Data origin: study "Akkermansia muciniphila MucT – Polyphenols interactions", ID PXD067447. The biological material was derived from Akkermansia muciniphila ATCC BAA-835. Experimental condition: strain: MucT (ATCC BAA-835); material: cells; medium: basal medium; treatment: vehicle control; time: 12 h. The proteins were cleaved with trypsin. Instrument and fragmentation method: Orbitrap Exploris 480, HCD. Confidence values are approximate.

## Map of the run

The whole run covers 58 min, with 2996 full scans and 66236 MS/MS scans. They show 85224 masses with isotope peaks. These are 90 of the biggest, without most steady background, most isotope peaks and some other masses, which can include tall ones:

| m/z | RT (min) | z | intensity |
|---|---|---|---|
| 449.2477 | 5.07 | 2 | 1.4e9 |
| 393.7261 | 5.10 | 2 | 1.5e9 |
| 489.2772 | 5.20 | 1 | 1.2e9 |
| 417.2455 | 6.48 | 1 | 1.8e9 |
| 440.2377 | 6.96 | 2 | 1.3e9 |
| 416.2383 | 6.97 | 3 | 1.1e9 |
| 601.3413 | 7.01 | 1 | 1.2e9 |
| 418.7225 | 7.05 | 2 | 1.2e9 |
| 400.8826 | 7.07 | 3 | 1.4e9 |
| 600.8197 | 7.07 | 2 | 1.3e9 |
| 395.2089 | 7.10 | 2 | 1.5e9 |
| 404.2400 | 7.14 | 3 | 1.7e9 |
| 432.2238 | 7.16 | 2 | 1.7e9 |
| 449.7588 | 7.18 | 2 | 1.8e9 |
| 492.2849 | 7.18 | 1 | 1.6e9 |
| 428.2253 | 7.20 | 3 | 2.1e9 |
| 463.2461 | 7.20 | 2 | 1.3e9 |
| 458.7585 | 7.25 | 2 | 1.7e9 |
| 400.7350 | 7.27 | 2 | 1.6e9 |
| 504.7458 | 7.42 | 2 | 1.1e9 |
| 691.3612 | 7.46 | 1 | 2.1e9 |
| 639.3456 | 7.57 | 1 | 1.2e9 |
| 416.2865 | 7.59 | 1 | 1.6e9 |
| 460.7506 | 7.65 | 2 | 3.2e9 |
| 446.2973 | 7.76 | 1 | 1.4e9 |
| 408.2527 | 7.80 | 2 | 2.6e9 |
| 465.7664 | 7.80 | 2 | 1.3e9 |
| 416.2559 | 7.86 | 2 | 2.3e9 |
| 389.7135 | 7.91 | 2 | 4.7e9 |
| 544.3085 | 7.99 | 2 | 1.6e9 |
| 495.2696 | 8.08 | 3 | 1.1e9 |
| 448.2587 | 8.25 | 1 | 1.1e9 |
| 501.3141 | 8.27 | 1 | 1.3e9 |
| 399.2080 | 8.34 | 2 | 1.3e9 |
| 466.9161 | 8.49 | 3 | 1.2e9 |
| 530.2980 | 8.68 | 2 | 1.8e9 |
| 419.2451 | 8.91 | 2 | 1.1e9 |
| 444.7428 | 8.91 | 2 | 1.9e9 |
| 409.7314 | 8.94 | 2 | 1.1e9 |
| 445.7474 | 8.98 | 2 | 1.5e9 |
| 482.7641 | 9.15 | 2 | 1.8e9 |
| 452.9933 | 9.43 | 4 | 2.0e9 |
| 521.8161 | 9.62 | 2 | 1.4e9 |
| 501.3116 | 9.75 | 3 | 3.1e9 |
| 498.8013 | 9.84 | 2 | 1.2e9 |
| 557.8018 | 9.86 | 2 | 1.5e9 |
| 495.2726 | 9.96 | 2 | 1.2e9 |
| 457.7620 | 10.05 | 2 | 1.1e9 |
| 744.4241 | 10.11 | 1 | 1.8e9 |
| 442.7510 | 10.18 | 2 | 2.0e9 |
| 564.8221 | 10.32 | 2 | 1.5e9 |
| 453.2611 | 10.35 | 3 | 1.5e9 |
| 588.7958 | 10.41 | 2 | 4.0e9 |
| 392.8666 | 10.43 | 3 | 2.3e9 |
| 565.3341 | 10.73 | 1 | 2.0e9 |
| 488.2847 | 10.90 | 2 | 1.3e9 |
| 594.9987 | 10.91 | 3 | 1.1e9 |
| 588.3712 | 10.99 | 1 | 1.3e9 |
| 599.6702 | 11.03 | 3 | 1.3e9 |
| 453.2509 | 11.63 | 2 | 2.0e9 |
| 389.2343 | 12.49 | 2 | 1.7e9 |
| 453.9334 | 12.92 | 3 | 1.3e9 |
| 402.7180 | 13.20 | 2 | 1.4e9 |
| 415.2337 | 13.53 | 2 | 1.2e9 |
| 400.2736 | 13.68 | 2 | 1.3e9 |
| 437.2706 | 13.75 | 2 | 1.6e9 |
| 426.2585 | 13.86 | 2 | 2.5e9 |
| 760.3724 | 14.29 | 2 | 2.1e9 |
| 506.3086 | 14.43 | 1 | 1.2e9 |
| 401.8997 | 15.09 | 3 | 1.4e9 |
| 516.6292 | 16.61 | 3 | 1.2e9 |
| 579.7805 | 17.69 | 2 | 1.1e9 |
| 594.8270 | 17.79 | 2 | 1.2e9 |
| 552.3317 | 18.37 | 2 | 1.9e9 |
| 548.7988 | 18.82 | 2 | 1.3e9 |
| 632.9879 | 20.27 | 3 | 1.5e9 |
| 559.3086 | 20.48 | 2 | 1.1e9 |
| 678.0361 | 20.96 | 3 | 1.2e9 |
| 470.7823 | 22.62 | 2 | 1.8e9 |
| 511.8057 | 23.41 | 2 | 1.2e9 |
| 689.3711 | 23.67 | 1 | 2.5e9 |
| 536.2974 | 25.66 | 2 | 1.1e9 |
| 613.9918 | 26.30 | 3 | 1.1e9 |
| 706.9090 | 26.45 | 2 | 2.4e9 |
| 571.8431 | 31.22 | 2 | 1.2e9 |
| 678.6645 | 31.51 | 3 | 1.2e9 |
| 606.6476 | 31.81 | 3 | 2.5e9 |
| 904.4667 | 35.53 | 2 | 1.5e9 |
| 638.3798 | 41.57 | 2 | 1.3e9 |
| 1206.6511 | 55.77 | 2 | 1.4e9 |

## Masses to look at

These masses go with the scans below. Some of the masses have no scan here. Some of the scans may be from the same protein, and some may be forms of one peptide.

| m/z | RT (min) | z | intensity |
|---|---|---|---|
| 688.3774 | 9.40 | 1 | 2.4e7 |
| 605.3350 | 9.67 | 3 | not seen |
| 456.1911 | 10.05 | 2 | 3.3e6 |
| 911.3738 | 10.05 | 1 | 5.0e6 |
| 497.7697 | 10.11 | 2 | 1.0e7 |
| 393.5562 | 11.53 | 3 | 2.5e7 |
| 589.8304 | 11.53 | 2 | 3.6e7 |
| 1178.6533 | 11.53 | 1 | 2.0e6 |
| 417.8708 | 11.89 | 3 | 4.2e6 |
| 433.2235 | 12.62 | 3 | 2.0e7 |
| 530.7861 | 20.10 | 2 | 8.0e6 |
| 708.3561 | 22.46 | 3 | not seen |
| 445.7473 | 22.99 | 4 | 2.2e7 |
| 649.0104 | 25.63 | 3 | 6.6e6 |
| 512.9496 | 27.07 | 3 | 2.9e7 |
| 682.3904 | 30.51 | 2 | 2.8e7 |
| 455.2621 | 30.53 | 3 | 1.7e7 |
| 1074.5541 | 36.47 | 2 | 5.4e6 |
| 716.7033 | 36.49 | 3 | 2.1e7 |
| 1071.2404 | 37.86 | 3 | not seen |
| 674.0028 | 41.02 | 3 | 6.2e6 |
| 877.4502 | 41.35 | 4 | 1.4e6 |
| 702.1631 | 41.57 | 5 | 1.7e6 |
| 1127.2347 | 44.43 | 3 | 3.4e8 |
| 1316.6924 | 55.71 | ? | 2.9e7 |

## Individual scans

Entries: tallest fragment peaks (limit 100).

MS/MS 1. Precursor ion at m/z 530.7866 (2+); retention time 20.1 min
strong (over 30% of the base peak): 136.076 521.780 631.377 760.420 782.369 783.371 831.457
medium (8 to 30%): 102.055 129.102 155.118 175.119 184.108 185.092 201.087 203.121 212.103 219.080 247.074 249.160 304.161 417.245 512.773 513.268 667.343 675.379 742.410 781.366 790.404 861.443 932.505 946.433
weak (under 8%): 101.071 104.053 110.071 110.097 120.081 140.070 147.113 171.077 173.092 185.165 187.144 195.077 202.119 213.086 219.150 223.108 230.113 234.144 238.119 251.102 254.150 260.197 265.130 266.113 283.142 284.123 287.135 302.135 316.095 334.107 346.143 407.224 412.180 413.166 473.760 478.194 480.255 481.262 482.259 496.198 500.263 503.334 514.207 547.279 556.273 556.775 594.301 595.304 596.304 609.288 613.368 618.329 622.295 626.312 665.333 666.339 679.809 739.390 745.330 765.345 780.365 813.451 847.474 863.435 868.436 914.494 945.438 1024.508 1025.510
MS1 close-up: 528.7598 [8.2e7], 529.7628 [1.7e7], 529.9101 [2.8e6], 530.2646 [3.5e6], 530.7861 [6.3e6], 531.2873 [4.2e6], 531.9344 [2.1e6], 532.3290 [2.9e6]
Sequences that fit:
* QTAETLLER 99%
Protein: PpiC-type peptidyl-prolyl cis-trans isomerase (Amuc_0167, B2ULW7)
Peak labels: p-H2O^2 = 521.780 | y(7) = 831.457 | y(5) = 631.377 | y(6) = 760.420 | y(3) = 417.245 | y(1) = 175.119 | y(8) = 932.505 | y(6)-H2O = 742.410 | b(2)-H2O = 212.103 | y(2) = 304.161 | imm. E = 102.055 | AE internal = 201.087 | a(1) = 101.071 | b(2)-NH3 = 213.086 | a(2) = 202.119 | b(2) = 230.113 | b(3)-NH3 = 284.123 | b(4)-H2O = 412.180 | TA internal = 173.092 | b(3)-H2O = 283.142 | b(4)-NH3 = 413.166 | y(7)-H2O = 813.451 | y(7)-H2O^2 = 407.224 | b(6)-H2O = 626.312 | y(8)-H2O = 914.494 | TAE internal = 302.135 | y(5)-H2O = 613.368 | b(8)-H2O = 868.436 | y(2)-NH3 = 287.135
Probable co-eluting peptide: VMDMSYADGDRISK (3+), giving y(1) = 147.113 | y(2) = 234.144 | b(3) = 346.143 | y(6) = 675.379 | y(7) = 790.404 | y(8) = 861.443 | y(9) = 1024.508

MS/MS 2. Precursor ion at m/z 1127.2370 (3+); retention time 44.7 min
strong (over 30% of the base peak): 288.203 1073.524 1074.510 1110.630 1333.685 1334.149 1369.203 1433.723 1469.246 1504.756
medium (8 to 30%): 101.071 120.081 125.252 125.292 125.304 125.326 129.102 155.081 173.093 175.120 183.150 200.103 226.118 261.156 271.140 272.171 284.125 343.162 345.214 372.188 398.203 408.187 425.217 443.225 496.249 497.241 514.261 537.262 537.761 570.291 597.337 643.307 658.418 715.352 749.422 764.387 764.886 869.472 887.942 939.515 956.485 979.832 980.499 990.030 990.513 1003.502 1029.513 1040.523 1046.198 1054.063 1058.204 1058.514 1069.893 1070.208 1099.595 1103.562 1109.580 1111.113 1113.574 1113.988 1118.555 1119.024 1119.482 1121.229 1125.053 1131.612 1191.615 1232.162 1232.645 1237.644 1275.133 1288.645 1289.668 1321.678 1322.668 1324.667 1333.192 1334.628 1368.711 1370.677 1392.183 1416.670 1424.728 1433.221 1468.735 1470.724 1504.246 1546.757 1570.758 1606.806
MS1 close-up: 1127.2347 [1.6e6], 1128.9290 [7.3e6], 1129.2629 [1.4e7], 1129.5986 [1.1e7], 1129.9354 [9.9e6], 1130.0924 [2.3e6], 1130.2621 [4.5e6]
Sequences that fit:
* ATAQAAEASDEDLKTYYN(deam)LIRDQLTPPDLR 75%
* ATAQAAEASDEDLKTYYNLIRDQ(deam)LTPPDLR 10%
* ATAQAAEASDEDLKTYYNLIRDQLTPPDLR isolated at M+1 5%
Deamidation and a 13C precursor both add about 1 Da.
Protein: PpiC-type peptidyl-prolyl cis-trans isomerase (Amuc_0167, B2ULW7)
Peak labels for the first candidate: y(2) = 288.203 | y(23)^2 = 1369.203 | y(25)^2 = 1469.246 | y(22)^2 = 1333.685 | y(24)^2 = 1433.723 | y(26)^2 = 1504.756 | y(20)^2 = 1232.645 | p-H2O^3 = 1121.229 | b(28)^2 = 1546.757 | b(3)-H2O = 226.118 | b(4) = 372.188 | b(5) = 443.225 | y(8) = 939.515 | y(16)^2 = 990.030 | b(2) = 173.093 | y(1) = 175.120 | y(24)-H2O^2 = 1424.728 | b(7) = 643.307 | b(6) = 514.261 | imm. Q = 101.071 | y(22)-H2O^2 = 1324.667 | y(27)^3 = 1046.198 | y(5) = 597.337 | b(25)^2 = 1392.183 | b(6)-NH3 = 497.241 | b(2)-H2O = 155.081 | y(17)^2 = 1054.063 | b(6)-H2O = 496.249 | AAEA internal = 343.162 | AQA internal = 271.140 | b(5)-H2O = 425.217

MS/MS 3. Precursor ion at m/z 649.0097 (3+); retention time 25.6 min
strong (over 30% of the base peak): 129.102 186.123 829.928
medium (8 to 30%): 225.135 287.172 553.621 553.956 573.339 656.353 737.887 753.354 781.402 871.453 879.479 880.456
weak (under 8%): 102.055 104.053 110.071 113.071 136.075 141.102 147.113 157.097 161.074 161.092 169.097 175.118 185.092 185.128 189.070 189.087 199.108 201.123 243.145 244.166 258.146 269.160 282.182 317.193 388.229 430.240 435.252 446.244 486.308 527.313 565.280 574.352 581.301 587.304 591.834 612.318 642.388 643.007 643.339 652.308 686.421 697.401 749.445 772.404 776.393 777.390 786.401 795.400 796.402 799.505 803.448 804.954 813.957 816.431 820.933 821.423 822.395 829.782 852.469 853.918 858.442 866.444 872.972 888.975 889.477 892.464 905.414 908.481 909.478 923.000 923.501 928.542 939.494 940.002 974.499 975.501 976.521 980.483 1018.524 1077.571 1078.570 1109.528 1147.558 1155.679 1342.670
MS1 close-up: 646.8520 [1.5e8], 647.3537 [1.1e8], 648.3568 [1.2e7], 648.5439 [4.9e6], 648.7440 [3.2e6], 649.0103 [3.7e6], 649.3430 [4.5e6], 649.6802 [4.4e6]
Sequences that fit:
* GKTPSYEEALPALRDAAR 99%
Protein: PpiC-type peptidyl-prolyl cis-trans isomerase (Amuc_0167, B2ULW7)
Peak labels: y(15)^2 = 829.928 | b(2) = 186.123 | y(16)^2 = 880.456 | y(14)^2 = 781.402 | b(3) = 287.172 | y(15)^3 iso1 = 553.956 | y(12)^2 = 656.353 | y(15)^3 = 553.621 | y(16)-H2O^2 = 871.453 | y(13)^2 = 737.887 | y(11)^2 = 591.834 | y(3) = 317.193 | p-NH3^3 = 643.339 | b(2)-NH3 = 169.097 | y(16)^3 = 587.304 | b(3)-H2O = 269.160 | y(8)-NH3 = 852.469 | y(1) = 175.118 | y(10)^2 = 527.313 | p-H2O^3 = 643.007 | y(15)-NH3^2 = 821.423 | imm. Y = 136.075 | imm. E = 102.055 | AL internal = 185.128 | PS internal = 185.092 | y(8)^2 = 435.252 | TP internal = 199.108 | y(14)-H2O^2 = 772.404 | PS-CO internal = 157.097 | ALP internal = 282.182
Probable co-eluting peptide: GMENLTSCVTSR (2+), giving b(2) = 189.070 | y(5) = 565.280 | y(6) = 652.308 | y(7) = 753.354 | y(8) = 866.444 | y(9) = 980.483 | y(10) = 1109.528

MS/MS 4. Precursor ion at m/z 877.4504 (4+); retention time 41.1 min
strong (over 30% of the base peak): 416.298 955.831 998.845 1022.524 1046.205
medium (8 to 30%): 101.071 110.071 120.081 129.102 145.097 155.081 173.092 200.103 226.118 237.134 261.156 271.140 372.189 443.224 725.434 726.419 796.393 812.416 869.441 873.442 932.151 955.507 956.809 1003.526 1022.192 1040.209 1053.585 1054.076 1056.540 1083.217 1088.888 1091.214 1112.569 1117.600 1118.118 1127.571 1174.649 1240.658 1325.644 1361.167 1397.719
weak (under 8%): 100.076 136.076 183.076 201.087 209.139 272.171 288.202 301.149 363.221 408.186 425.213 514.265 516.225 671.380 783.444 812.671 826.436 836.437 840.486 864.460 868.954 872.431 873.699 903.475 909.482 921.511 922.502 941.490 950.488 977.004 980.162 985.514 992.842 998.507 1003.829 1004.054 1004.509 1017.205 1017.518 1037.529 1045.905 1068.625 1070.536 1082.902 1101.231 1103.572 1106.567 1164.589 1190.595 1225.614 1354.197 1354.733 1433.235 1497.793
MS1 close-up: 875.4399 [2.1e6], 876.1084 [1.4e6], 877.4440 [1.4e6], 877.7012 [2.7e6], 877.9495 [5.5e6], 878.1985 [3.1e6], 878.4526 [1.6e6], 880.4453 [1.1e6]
Sequences that fit:
* ATAQAAEASDEDLKTYYNLIRDQLTPPDLRK 90%
Protein: PpiC-type peptidyl-prolyl cis-trans isomerase (Amuc_0167, B2ULW7)
Peak labels: y(3) = 416.298 | b(2) = 173.092 | b(3)-H2O = 226.118 | y(1)-H2O = 129.102 | b(2)-H2O = 155.081 | a(2) = 145.097 | y(26)^3 = 1022.192 | b(4) = 372.189 | b(5) = 443.224 | y(17)^2 = 1053.585 | AQA internal = 271.140 | y(6) = 725.434 | y(12)^2 = 726.419 | y(24)^3 = 955.507 | y(18)^2 = 1117.600 | imm. Q = 101.071 | b(5)-H2O = 425.213 | imm. Y = 136.076 | y(25)^3 = 998.507 | b(27)^3 = 992.842 | b(6) = 514.265 | y(21)^3 = 864.460 | y(15)^2 = 921.511 | TAQ internal = 301.149 | y(6)^2 = 363.221

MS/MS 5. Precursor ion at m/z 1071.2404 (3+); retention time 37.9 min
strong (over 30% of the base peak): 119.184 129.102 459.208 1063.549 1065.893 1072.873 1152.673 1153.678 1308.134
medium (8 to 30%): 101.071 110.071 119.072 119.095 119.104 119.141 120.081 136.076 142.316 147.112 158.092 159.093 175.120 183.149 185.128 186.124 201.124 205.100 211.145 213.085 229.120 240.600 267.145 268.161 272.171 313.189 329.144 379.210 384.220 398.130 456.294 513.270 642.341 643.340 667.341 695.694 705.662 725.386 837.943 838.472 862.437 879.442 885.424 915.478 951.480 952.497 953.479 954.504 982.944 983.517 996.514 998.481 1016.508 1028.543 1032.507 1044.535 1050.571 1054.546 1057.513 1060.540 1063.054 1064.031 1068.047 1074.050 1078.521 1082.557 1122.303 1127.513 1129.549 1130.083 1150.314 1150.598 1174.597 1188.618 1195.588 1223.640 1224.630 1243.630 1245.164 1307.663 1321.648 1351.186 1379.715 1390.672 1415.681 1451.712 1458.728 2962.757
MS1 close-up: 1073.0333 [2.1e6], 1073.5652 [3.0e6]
Sequences that fit:
* MLRQPPVLDMEGGIKLTHELDIPGDLAPR 90%
Protein: PpiC-type peptidyl-prolyl cis-trans isomerase (Amuc_0167, B2ULW7)
Peak labels: y(23)^2 = 1245.164 | y(7) = 725.386 | y(1) = 175.120 | y(8) = 838.472 | imm. H = 110.071 | y(4) = 456.294 | y(2) = 272.171 | b(20)^2 = 1130.083 | b(9) = 1050.571 | imm. Q = 101.071 | y(1)-NH3 = 158.092 | b(3)^2 = 201.124

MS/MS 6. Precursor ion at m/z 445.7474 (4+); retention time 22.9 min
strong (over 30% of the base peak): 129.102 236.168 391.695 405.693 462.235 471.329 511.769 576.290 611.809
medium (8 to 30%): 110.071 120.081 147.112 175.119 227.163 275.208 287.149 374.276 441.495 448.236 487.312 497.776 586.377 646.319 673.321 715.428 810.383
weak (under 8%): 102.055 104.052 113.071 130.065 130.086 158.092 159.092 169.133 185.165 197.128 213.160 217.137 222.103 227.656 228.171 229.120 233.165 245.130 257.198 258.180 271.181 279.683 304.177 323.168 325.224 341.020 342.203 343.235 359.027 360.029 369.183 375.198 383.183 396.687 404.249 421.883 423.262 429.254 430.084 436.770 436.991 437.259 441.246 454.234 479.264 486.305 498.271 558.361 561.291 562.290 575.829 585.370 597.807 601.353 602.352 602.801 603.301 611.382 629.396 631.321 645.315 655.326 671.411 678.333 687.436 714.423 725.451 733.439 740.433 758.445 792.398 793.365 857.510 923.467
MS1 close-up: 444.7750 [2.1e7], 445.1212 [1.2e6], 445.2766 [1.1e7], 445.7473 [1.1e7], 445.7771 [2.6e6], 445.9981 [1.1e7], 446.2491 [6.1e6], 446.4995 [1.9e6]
Sequences that fit:
* SRWGWHLVEASPVKK 75%
* SRWGWHIVEASPVKK 20%
Leucine and isoleucine cannot be told apart here.
Protein: PpiC-type peptidyl-prolyl cis-trans isomerase (Amuc_0167, B2ULW7)
Peak labels for the first candidate: b(9)^2 = 576.290 | b(7)^2 = 462.235 | b(6)^2 = 405.693 | y(4) = 471.329 | b(8)^2 = 511.769 | b(10)^2 = 611.809 | y(4)^2 = 236.168 | y(1)-H2O = 129.102 | y(2) = 275.208 | b(6) = 810.383 | y(3) = 374.276 | p-H2O^4 iso1 = 441.495 | b(5) = 673.321 | b(11)-H2O^2 = 646.319 | y(1) = 147.112 | imm. H = 110.071 | y(7) = 758.445 | PV internal = 197.128 | PV-CO internal = 169.133 | imm. E = 102.055 | p-H2O^4 = 441.246 | b(7) = 923.467 | PVK internal = 325.224 | y(6) = 629.396 | y(5) = 558.361 | y(5)^2 = 279.683 | VK internal = 228.171 | LV-CO internal = 185.165 | y(2)-H2O = 257.198 | b(11)^2 = 655.326 | y(4)-NH3^2 = 227.656 | y(1)-NH3 = 130.086 | imm. W = 159.092 | y(7)-H2O = 740.433 | LV internal = 213.160 | b(10)-NH3^2 = 603.301 | b(10)-H2O^2 = 602.801 | VE internal = 229.120 | y(8)^2 = 429.254 | y(6)-H2O = 611.382 | HLVE internal = 479.264 | y(8) = 857.510 | y(2)-NH3 = 258.180 | LVE internal = 342.203 | b(6)-H2O^2 = 396.687

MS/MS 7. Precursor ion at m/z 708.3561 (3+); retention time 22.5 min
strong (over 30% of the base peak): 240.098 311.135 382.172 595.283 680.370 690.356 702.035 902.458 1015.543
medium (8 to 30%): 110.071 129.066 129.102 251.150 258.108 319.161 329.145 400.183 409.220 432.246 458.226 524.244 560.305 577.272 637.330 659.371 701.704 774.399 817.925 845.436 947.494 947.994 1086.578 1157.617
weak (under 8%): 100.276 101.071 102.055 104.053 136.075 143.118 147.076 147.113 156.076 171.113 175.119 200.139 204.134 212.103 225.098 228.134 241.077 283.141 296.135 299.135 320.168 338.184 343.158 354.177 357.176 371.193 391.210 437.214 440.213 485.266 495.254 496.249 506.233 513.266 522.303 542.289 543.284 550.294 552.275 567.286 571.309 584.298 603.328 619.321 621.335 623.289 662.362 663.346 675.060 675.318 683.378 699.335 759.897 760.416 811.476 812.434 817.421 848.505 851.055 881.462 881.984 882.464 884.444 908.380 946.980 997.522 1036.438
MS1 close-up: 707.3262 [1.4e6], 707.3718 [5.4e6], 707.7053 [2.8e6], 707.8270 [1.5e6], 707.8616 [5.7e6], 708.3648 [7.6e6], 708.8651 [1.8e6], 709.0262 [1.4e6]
Sequences that fit:
* SRFDGDTEQYLKTLHGQK 90%
Protein: PpiC-type peptidyl-prolyl cis-trans isomerase (Amuc_0167, B2ULW7)
Peak labels: y(1)-H2O = 129.102 | imm. H = 110.071 | imm. E = 102.055 | b(4) = 506.233 | b(3) = 391.210 | imm. Y = 136.075 | y(7) = 811.476 | imm. Q = 101.071 | b(9) = 1036.438 | y(6) = 683.378 | b(8) = 908.380 | y(1) = 147.113

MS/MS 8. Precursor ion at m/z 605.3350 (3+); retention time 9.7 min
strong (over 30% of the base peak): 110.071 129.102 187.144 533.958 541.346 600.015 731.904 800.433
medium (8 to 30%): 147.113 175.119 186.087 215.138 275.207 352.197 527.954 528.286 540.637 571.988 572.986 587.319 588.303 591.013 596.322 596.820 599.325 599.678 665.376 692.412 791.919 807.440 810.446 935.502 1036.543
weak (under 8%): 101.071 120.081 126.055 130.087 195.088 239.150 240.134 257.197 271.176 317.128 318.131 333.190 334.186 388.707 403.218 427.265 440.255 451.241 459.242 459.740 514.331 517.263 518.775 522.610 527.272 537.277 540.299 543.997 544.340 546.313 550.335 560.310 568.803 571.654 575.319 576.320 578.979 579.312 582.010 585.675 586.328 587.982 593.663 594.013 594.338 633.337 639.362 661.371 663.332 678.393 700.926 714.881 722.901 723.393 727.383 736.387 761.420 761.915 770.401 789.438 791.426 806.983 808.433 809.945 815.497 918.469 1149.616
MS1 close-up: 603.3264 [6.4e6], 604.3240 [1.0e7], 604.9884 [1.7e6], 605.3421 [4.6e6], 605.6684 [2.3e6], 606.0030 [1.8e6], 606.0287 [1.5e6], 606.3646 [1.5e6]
Sequences that fit:
* TLHGQKLTQEQFQKK 99%
Protein: PpiC-type peptidyl-prolyl cis-trans isomerase (Amuc_0167, B2ULW7)
Peak labels: y(13)^3 = 533.958 | a(2) = 187.144 | y(1)-H2O = 129.102 | y(13)^2 = 800.433 | y(12)^2 = 731.904 | imm. H = 110.071 | b(3) = 352.197 | y(1) = 147.113 | y(8) = 1036.543 | y(6) = 807.440 | y(2) = 275.207 | y(14)^3 iso1 = 571.988 | b(2) = 215.138 | y(7) = 935.502 | p-H2O^3 = 599.325 | b(6) = 665.376 | y(13)-NH3^2 = 791.919 | y(5) = 678.393 | y(12)-NH3^2 = 723.393 | y(1)-NH3 = 130.087 | imm. Q = 101.071 | y(4) = 550.335 | y(14)^3 = 571.654 | y(9) = 1149.616 | y(13)-H2O^2 = 791.426 | y(8)^2 = 518.775 | y(7)-NH3 = 918.469 | b(5) = 537.277 | b(7)-NH3 = 761.420 | b(3)-H2O = 334.186 | y(7)-NH3^2 = 459.740 | y(12)-H2O^2 = 722.901 | GQKL internal = 427.265 | imm. F = 120.081 | y(10)^2 = 639.362 | y(2)-H2O = 257.197 | b(13)^2 = 770.401 | b(6)^2 = 333.190 | HGQK internal = 451.241 | y(7)-H2O^2 = 459.242 | y(5)-NH3 = 661.371 | b(8)^2 = 440.255 | y(9)^2 = 575.319 | b(10)^2 = 568.803

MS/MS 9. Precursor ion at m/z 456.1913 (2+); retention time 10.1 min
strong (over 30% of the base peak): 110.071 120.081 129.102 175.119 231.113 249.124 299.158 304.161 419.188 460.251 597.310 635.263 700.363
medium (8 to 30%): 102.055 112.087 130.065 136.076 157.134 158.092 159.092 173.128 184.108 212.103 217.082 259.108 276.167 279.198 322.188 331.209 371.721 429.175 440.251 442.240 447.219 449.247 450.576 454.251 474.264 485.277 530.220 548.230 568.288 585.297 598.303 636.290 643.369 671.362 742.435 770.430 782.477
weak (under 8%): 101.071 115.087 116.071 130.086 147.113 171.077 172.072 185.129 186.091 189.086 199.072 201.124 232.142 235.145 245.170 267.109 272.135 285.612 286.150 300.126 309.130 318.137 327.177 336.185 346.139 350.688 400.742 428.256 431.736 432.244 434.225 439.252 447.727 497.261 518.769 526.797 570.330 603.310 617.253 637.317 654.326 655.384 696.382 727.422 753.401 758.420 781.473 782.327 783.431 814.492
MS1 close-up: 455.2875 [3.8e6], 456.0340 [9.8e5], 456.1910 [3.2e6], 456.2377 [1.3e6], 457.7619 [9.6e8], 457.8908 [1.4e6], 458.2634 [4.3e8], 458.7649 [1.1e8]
Sequences that fit:
* EFSEDER 99%
Protein: PpiC-type peptidyl-prolyl cis-trans isomerase (Amuc_0167, B2ULW7)
Peak labels: y(5) = 635.263 | y(2) = 304.161 | y(3) = 419.188 | y(1) = 175.119 | imm. F = 120.081 | a(2) = 249.124 | y(4) = 548.230 | a(1) = 102.055 | y(4)-H2O = 530.220 | b(2)-H2O = 259.108 | imm. R-NH3 = 112.087 | y(1)-NH3 = 158.092 | b(3)-H2O = 346.139 | y(5)-H2O = 617.253 | y(5)-H2O^2 = 309.130 | y(5)^2 = 318.137 | y(6) = 782.327 | y(2)-H2O = 286.150

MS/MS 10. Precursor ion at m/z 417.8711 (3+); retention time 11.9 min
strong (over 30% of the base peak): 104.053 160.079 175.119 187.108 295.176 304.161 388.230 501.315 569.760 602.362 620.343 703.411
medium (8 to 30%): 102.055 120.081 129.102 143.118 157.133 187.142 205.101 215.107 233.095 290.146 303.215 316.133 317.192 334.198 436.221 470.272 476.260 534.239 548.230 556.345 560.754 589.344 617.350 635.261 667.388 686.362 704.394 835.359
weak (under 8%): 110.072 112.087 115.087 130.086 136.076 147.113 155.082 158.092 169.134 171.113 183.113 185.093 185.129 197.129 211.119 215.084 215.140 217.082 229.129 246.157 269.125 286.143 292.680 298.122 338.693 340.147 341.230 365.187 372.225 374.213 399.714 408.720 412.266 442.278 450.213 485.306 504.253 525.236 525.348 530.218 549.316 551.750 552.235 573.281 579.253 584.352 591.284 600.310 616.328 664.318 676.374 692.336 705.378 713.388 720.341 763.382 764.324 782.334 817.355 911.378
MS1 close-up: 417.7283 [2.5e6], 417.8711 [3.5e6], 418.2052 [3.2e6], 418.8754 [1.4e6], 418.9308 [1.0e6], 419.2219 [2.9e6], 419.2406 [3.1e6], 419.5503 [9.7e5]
Relative to scan 9, this peptide measures about 340.22 Da heavier. Shared peaks include that scan's y(1), y(2), y(4), y(5) and y(6).
Sequences that fit:
* LAREFSEDER 99%
Protein: PpiC-type peptidyl-prolyl cis-trans isomerase (Amuc_0167, B2ULW7)
Peak labels: y(9)^2 = 569.760 | y(2) = 304.161 | y(1) = 175.119 | y(5) = 635.261 | y(9)-H2O^2 = 560.754 | y(4) = 548.230 | imm. F = 120.081 | y(8)^2 = 534.239 | imm. E = 102.055 | b(4) = 470.272 | a(2) = 157.133 | b(6)-H2O = 686.362 | y(4)-H2O = 530.218 | y(1)-NH3 = 158.092 | y(6)-H2O = 764.324 | b(2) = 185.129 | b(3) = 341.230 | AREF internal = 504.253 | y(8)-H2O^2 = 525.236 | y(6) = 782.334 | y(7) = 911.378 | b(5)-NH3 = 600.310 | a(4) = 442.278 | imm. R-NH3 = 112.087
Probable co-eluting peptide: AALEACTR (2+), giving y(4) = 450.213 | y(5) = 579.253 | y(6) = 692.336 | y(7) = 763.382

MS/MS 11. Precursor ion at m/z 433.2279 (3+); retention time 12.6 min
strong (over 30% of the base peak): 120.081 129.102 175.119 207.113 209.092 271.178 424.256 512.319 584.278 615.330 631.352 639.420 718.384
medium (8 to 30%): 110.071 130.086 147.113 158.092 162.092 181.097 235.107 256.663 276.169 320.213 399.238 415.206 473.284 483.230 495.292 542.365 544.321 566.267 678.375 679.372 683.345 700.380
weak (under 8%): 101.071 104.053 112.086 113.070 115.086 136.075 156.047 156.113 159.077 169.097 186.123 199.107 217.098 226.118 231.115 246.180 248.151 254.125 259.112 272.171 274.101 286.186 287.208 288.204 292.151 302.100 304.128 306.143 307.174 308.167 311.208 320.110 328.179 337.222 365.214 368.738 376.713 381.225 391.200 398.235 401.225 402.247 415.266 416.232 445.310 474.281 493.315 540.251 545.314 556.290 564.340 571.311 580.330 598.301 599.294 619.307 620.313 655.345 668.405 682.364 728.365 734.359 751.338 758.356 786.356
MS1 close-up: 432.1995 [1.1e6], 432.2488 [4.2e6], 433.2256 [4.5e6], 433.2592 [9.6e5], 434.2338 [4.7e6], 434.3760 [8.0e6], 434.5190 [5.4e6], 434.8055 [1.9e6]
Sequences that fit: unknown

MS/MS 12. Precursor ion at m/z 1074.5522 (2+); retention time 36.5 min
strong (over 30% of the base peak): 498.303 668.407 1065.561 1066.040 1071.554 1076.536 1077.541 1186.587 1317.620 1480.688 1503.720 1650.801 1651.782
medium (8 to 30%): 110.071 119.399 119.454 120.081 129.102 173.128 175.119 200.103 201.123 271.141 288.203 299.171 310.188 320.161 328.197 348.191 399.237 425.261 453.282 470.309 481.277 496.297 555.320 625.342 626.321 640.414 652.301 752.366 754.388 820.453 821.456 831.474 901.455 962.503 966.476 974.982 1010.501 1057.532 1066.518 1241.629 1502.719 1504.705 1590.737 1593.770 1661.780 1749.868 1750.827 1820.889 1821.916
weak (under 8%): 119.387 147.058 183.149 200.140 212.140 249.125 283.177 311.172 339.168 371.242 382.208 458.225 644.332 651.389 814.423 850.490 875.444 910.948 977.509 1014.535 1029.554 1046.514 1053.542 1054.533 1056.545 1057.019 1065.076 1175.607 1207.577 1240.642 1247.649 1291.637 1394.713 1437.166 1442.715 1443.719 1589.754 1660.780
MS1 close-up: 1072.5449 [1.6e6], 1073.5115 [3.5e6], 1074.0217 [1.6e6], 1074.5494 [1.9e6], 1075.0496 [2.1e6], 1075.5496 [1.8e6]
Sequences that fit:
* KAQAVGLYMDGLFEEAHLR 99%
Protein: PpiC-type peptidyl-prolyl cis-trans isomerase (Amuc_0167, B2ULW7)
Peak labels: y(14) = 1650.801 | y(9) = 1071.554 | y(12) = 1480.688 | b(10) = 1077.541 | b(5) = 498.303 | y(11) = 1317.620 | p-NH3^2 = 1066.040 | b(7) = 668.407 | y(10) = 1186.587 | b(4) = 399.237 | y(15) = 1749.868 | b(8) = 831.474 | a(5) = 470.309 | y(7) = 901.455 | b(3) = 328.197 | y(1) = 175.119 | y(16) = 1820.889 | y(4) = 496.297 | y(5) = 625.342 | y(13) = 1593.770 | AQA internal = 271.141 | y(3) = 425.261 | y(17)-NH3^2 = 966.476 | y(6) = 754.388 | imm. F = 120.081 | b(9) = 962.503 | y(2) = 288.203 | AQ internal = 200.103 | a(7) = 640.414 | b(5)-NH3 = 481.277 | b(6) = 555.320 | y(17)^2 = 974.982 | y(18)^2 = 1010.501 | QAV internal = 299.171 | b(3)-H2O = 310.188 | imm. H = 110.071 | b(4)-NH3 = 382.208 | b(3)-NH3 = 311.172 | a(4) = 371.242 | y(8) = 1014.535 | b(13) = 1394.713 | y(15)^2 = 875.444 | y(9)-NH3 = 1054.533 | b(2) = 200.140 | y(16)^2 = 910.948 | y(9)-H2O = 1053.542 | b(12) = 1247.649 | b(7)-NH3 = 651.389

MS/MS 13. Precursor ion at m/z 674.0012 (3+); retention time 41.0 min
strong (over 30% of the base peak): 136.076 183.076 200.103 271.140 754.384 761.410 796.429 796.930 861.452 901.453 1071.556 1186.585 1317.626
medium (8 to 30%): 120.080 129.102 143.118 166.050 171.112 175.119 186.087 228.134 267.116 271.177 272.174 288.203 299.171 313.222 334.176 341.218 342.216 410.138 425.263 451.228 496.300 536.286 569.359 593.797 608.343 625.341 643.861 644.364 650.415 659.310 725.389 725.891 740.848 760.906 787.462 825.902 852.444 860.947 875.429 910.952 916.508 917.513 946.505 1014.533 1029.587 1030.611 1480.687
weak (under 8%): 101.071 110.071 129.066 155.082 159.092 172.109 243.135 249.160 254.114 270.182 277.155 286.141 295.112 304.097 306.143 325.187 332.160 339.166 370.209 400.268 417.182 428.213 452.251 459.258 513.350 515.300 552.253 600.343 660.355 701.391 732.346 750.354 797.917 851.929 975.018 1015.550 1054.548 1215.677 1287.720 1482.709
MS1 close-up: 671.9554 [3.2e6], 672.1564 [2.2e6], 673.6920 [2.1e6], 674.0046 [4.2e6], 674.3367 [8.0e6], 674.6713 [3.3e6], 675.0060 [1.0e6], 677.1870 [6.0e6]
Compared with scan 12, this peptide measures about 128.11 Da lighter. The peaks in common include scan 12's y(7), y(8), y(9), y(10), y(11), y(12), y(15)^2 and y(16)^2.
Sequences that fit:
* AQAVGLYMDGLFEEAHLR 99%
Protein: PpiC-type peptidyl-prolyl cis-trans isomerase (Amuc_0167, B2ULW7)
Peak labels: b(2) = 200.103 | y(7) = 901.453 | b(3) = 271.140 | y(10) = 1186.585 | y(9) = 1071.556 | imm. Y = 136.076 | y(11) = 1317.626 | b(2)-NH3 = 183.076 | y(6) = 754.384 | AV-CO internal = 143.118 | y(5) = 625.341 | AVG internal = 228.134 | y(2)-NH3 = 271.177 | y(12)^2 = 740.848 | y(14)^2 = 825.902 | y(12) = 1480.687 | GLY internal = 334.176 | y(4) = 496.300 | AV internal = 171.112 | y(1) = 175.119 | y(3) = 425.263 | imm. F = 120.080 | y(8) = 1014.533 | y(11)^2 = 659.310 | YM-CO internal = 267.116 | YMD internal = 410.138 | y(15)^2 = 875.429 | y(7)^2 = 451.228 | y(2) = 288.203 | AVGL internal = 341.218 | a(4) = 342.216 | y(10)^2 = 593.797 | y(9)^2 = 536.286 | y(16)^2 = 910.952 | b(3)-NH3 = 254.114 | imm. H = 110.071 | imm. Q = 101.071 | VGL internal = 270.182 | b(4) = 370.209 | LY-CO internal = 249.160 | a(2) = 172.109 | LY internal = 277.155 | YM internal = 295.112 | MDG internal = 304.097 | MDGL internal = 417.182 | DGL internal = 286.141
Probable co-eluting peptide: AGGLEAAYAWIEHHLKPR (3+), giving b(2) = 129.066 | b(3) = 186.087 | y(2) = 272.174 | b(4) = 299.171 | y(3) = 400.268 | b(5) = 428.213 | y(4) = 513.350 | y(7) = 916.508 | y(9) = 1215.677

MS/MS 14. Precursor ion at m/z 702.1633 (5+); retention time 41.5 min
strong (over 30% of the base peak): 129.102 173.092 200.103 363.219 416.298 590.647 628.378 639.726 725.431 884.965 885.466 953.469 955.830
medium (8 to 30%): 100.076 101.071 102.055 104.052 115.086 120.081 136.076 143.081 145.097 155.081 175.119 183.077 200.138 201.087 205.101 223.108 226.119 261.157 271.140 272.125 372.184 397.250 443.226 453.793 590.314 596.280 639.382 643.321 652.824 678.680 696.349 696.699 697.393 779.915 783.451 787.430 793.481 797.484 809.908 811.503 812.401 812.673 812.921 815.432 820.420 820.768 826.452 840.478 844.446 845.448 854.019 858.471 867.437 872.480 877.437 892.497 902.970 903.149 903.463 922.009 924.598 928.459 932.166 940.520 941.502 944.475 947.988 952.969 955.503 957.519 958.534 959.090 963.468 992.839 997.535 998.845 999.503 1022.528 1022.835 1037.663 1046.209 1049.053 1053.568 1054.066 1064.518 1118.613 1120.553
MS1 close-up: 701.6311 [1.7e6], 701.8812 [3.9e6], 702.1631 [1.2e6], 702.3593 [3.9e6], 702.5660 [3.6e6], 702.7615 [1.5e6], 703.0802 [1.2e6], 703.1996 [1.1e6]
Same neutral mass as scan 4, in a different charge state and at about the same time. The peaks in common include scan 4's b(2), b(4), b(5), y(3), y(6), y(6)^2, y(17)^2 and y(24)^3.
Sequences that fit:
* ATAQAAEASDEDLKTYYNLIRDQLTPPDLRK 90%
Protein: PpiC-type peptidyl-prolyl cis-trans isomerase (Amuc_0167, B2ULW7)
Peak labels: y(6)^2 = 363.219 | y(6) = 725.431 | b(2) = 173.092 | y(24)^3 iso1 = 955.830 | y(1)-H2O = 129.102 | y(5) = 628.378 | y(3) = 416.298 | imm. Y = 136.076 | b(3)-H2O = 226.119 | a(2) = 145.097 | b(2)-H2O = 155.081 | y(3)-NH3^2 = 200.138 | y(24)^3 = 955.503 | y(17)^2 iso1 = 1054.066 | imm. E = 102.055 | b(4) = 372.184 | AAE internal = 272.125 | AQA internal = 271.140 | b(5) = 443.226 | imm. Q = 101.071 | y(17)^2 = 1053.568

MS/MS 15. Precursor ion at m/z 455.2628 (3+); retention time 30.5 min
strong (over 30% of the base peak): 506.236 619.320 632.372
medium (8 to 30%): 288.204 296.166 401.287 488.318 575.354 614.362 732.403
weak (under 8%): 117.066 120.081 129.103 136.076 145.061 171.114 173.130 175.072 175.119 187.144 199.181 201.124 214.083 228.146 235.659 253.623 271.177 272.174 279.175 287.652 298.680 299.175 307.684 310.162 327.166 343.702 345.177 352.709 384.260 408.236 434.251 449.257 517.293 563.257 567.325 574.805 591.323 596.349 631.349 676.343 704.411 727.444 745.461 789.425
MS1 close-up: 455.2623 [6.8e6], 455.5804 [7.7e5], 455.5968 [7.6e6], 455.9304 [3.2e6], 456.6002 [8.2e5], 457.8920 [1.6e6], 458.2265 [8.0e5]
Sequences that fit:
* ARYDLIGSSLLR 99%
Protein: PpiC-type peptidyl-prolyl cis-trans isomerase (Amuc_0167, B2ULW7)
Peak labels: y(6) = 632.372 | b(5) = 619.320 | b(4) = 506.236 | y(4) = 488.318 | y(5) = 575.354 | y(6)-H2O = 614.362 | b(6) = 732.403 | y(3) = 401.287 | y(2) = 288.204 | y(1) = 175.119 | y(6)-H2O^2 = 307.684 | b(7) = 789.425 | a(5) = 591.323 | a(6) = 704.411 | y(7) = 745.461 | y(2)-NH3 = 271.177 | b(4)^2 = 253.623 | GS-CO internal = 117.066 | GS internal = 145.061 | y(4)-H2O^2 = 235.659 | IGSS internal = 345.177 | y(7)-H2O = 727.444 | y(5)-H2O^2 = 279.175 | SL-CO internal = 173.130 | SS internal = 175.072 | b(2) = 228.146 | p-H2O^3 = 449.257 | imm. Y = 136.076 | SL internal = 201.124 | b(5)^2 = 310.162 | y(3)-NH3 = 384.260 | IG internal = 171.114

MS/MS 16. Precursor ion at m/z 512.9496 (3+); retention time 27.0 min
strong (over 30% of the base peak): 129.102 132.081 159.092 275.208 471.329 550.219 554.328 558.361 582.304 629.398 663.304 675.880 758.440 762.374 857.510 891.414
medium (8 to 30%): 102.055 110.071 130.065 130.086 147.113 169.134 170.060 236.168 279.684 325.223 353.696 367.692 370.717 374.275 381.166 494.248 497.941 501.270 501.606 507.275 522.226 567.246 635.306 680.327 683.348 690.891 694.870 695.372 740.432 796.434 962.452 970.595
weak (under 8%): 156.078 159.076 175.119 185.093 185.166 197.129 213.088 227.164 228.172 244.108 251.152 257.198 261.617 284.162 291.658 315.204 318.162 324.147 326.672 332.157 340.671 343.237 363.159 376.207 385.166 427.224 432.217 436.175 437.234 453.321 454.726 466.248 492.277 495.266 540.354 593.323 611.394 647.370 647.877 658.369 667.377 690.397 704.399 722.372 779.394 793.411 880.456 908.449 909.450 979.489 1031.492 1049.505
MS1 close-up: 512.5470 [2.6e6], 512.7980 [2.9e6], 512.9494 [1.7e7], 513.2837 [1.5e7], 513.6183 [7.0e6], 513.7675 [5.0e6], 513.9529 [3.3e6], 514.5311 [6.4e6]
Sequences that fit:
* WGWHLVEASPVKK 75%
* WGWHIVEASPVKK 20%
Leucine and isoleucine cannot be told apart here.
Protein: PpiC-type peptidyl-prolyl cis-trans isomerase (Amuc_0167, B2ULW7)
Peak labels for the first candidate: imm. W = 159.092 | y(4) = 471.329 | y(1)-H2O = 129.102 | y(7) = 758.440 | y(6) = 629.398 | y(5) = 558.361 | y(8) = 857.510 | y(2) = 275.208 | y(12)^2 = 675.880 | y(10)^2 = 554.328 | imm. E = 102.055 | y(4)^2 = 236.168 | y(1) = 147.113 | p-NH3^3 = 507.275 | y(9) = 970.595 | PVK internal = 325.223 | imm. H = 110.071 | GWH internal = 381.166 | y(7)-H2O = 740.432 | y(5)^2 = 279.684 | y(7)-H2O^2 = 370.717 | GWHL internal = 494.248 | b(5) = 680.327 | y(3) = 374.275 | y(1)-NH3 = 130.086 | b(4) = 567.246 | PV-CO internal = 169.134 | PV internal = 197.129 | y(11)^2 iso1 = 647.877 | b(5)^2 = 340.671 | b(6) = 779.394 | y(11)^2 = 647.370 | SP internal = 185.093 | WH internal = 324.147 | y(2)-H2O = 257.198 | b(2) = 244.108 | b(7)^2 = 454.726 | VK internal = 228.172 | y(5)-H2O = 540.354 | HL internal = 251.152 | AS internal = 159.076 | y(4)-H2O = 453.321 | SPV internal = 284.162 | y(6)^2 = 315.204 | b(7) = 908.449

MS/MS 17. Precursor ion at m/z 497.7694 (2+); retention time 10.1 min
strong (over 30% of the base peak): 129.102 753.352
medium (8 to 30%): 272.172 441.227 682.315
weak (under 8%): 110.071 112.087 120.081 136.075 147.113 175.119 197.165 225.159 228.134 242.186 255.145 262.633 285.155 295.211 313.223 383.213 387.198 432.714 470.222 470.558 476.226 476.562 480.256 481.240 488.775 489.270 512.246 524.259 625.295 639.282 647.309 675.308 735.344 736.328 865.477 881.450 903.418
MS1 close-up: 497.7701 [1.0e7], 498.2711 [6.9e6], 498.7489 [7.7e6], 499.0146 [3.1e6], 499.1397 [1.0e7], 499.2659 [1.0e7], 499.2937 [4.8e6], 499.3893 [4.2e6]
Sequences that fit:
* LKAGESFSR 99%
Protein: PpiC-type peptidyl-prolyl cis-trans isomerase (Amuc_0167, B2ULW7)
Peak labels: y(7) = 753.352 | y(8)^2 = 441.227 | y(6) = 682.315 | b(2) = 242.186 | y(8) = 881.450 | y(1) = 175.119 | y(8)-NH3^2 = 432.714 | b(3) = 313.223 | y(5) = 625.295 | y(7)-NH3 = 736.328 | y(7)-H2O = 735.344 | b(2)-NH3 = 225.159 | b(3)-H2O = 295.211 | imm. F = 120.081 | imm. R-NH3 = 112.087

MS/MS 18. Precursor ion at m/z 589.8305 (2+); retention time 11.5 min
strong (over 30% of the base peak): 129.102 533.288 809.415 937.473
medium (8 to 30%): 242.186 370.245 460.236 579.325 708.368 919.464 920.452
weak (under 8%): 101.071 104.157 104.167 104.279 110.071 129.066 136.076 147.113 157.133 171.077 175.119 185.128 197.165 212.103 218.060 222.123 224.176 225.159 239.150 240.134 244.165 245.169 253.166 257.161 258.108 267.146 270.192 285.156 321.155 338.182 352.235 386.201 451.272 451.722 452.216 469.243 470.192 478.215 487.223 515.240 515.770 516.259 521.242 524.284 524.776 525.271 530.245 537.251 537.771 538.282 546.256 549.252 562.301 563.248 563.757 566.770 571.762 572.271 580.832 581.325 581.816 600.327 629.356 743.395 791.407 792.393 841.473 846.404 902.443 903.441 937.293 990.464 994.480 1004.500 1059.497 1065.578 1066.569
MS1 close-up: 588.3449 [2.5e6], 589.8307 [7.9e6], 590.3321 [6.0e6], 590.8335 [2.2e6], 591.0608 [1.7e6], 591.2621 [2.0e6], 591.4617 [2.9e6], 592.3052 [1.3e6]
Sequences that fit:
* LKQTEQLYR 99%
Protein: PpiC-type peptidyl-prolyl cis-trans isomerase (Amuc_0167, B2ULW7)
Peak labels: y(7) = 937.473 | y(6) = 809.415 | y(8)^2 = 533.288 | y(7)-NH3 = 920.452 | b(2) = 242.186 | y(7)-H2O = 919.464 | y(5) = 708.368 | b(3) = 370.245 | y(4) = 579.325 | y(7)-H2O^2 = 460.236 | y(1) = 175.119 | y(8)-NH3^2 = 524.776 | y(2) = 338.182 | y(8)-H2O^2 = 524.284 | b(2)-NH3 = 225.159 | y(8) = 1065.578 | imm. Q = 101.071 | b(3)-H2O = 352.235 | y(7)^2 = 469.243 | b(2)-H2O = 224.176 | y(6)-H2O = 791.407 | y(6)-NH3 = 792.393 | y(4)-NH3 = 562.301 | KQ internal = 257.161 | EQ internal = 258.108 | y(2)-NH3 = 321.155 | imm. Y = 136.076 | b(7) = 841.473

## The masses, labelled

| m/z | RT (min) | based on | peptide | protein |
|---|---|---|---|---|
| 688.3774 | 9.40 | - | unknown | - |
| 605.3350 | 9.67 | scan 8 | TLHGQKLTQEQFQKK | PpiC-type peptidyl-prolyl cis-trans isomerase (B2ULW7) |
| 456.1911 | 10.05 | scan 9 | EFSEDER | PpiC-type peptidyl-prolyl cis-trans isomerase (B2ULW7) |
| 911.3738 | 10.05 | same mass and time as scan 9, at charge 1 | EFSEDER | PpiC-type peptidyl-prolyl cis-trans isomerase (B2ULW7) |
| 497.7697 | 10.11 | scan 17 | LKAGESFSR | PpiC-type peptidyl-prolyl cis-trans isomerase (B2ULW7) |
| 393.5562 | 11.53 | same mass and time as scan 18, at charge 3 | LKQTEQLYR | PpiC-type peptidyl-prolyl cis-trans isomerase (B2ULW7) |
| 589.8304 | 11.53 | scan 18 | LKQTEQLYR | PpiC-type peptidyl-prolyl cis-trans isomerase (B2ULW7) |
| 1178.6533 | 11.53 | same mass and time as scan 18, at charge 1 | LKQTEQLYR | PpiC-type peptidyl-prolyl cis-trans isomerase (B2ULW7) |
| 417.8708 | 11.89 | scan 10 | LAREFSEDER | PpiC-type peptidyl-prolyl cis-trans isomerase (B2ULW7) |
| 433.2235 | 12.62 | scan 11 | unknown | - |
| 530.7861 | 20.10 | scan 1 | QTAETLLER | PpiC-type peptidyl-prolyl cis-trans isomerase (B2ULW7) |
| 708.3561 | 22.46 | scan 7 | SRFDGDTEQYLKTLHGQK | PpiC-type peptidyl-prolyl cis-trans isomerase (B2ULW7) |
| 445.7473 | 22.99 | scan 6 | SRWGWHLVEASPVKK (I or L uncertain) | PpiC-type peptidyl-prolyl cis-trans isomerase (B2ULW7) |
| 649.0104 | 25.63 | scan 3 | GKTPSYEEALPALRDAAR | PpiC-type peptidyl-prolyl cis-trans isomerase (B2ULW7) |
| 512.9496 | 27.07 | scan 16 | WGWHLVEASPVKK (I or L uncertain) | PpiC-type peptidyl-prolyl cis-trans isomerase (B2ULW7) |
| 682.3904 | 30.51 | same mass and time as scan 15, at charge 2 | ARYDLIGSSLLR | PpiC-type peptidyl-prolyl cis-trans isomerase (B2ULW7) |
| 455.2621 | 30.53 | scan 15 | ARYDLIGSSLLR | PpiC-type peptidyl-prolyl cis-trans isomerase (B2ULW7) |
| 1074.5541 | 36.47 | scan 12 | KAQAVGLYMDGLFEEAHLR | PpiC-type peptidyl-prolyl cis-trans isomerase (B2ULW7) |
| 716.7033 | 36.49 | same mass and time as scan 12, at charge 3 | KAQAVGLYMDGLFEEAHLR | PpiC-type peptidyl-prolyl cis-trans isomerase (B2ULW7) |
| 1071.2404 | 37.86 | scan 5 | MLRQPPVLDMEGGIKLTHELDIPGDLAPR | PpiC-type peptidyl-prolyl cis-trans isomerase (B2ULW7) |
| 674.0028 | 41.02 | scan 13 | AQAVGLYMDGLFEEAHLR | PpiC-type peptidyl-prolyl cis-trans isomerase (B2ULW7) |
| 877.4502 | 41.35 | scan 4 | ATAQAAEASDEDLKTYYNLIRDQLTPPDLRK | PpiC-type peptidyl-prolyl cis-trans isomerase (B2ULW7) |
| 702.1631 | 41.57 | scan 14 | ATAQAAEASDEDLKTYYNLIRDQLTPPDLRK | PpiC-type peptidyl-prolyl cis-trans isomerase (B2ULW7) |
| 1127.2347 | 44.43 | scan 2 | ATAQAAEASDEDLKTYYN(deam)LIRDQLTPPDLR (uncertain) | PpiC-type peptidyl-prolyl cis-trans isomerase (B2ULW7) |
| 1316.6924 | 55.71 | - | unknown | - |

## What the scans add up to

- Scans 1, 2, 3, 4, 5, 6, 7, 8, 9, 10, 12, 13, 14, 15, 16, 17 and 18: 16 peptides of PpiC-type peptidyl-prolyl cis-trans isomerase (Amuc_0167, B2ULW7). These scans cover residues 76-116, 142-168, 173-212, 230-257, 294-326 and 330-348 of its 357 residues.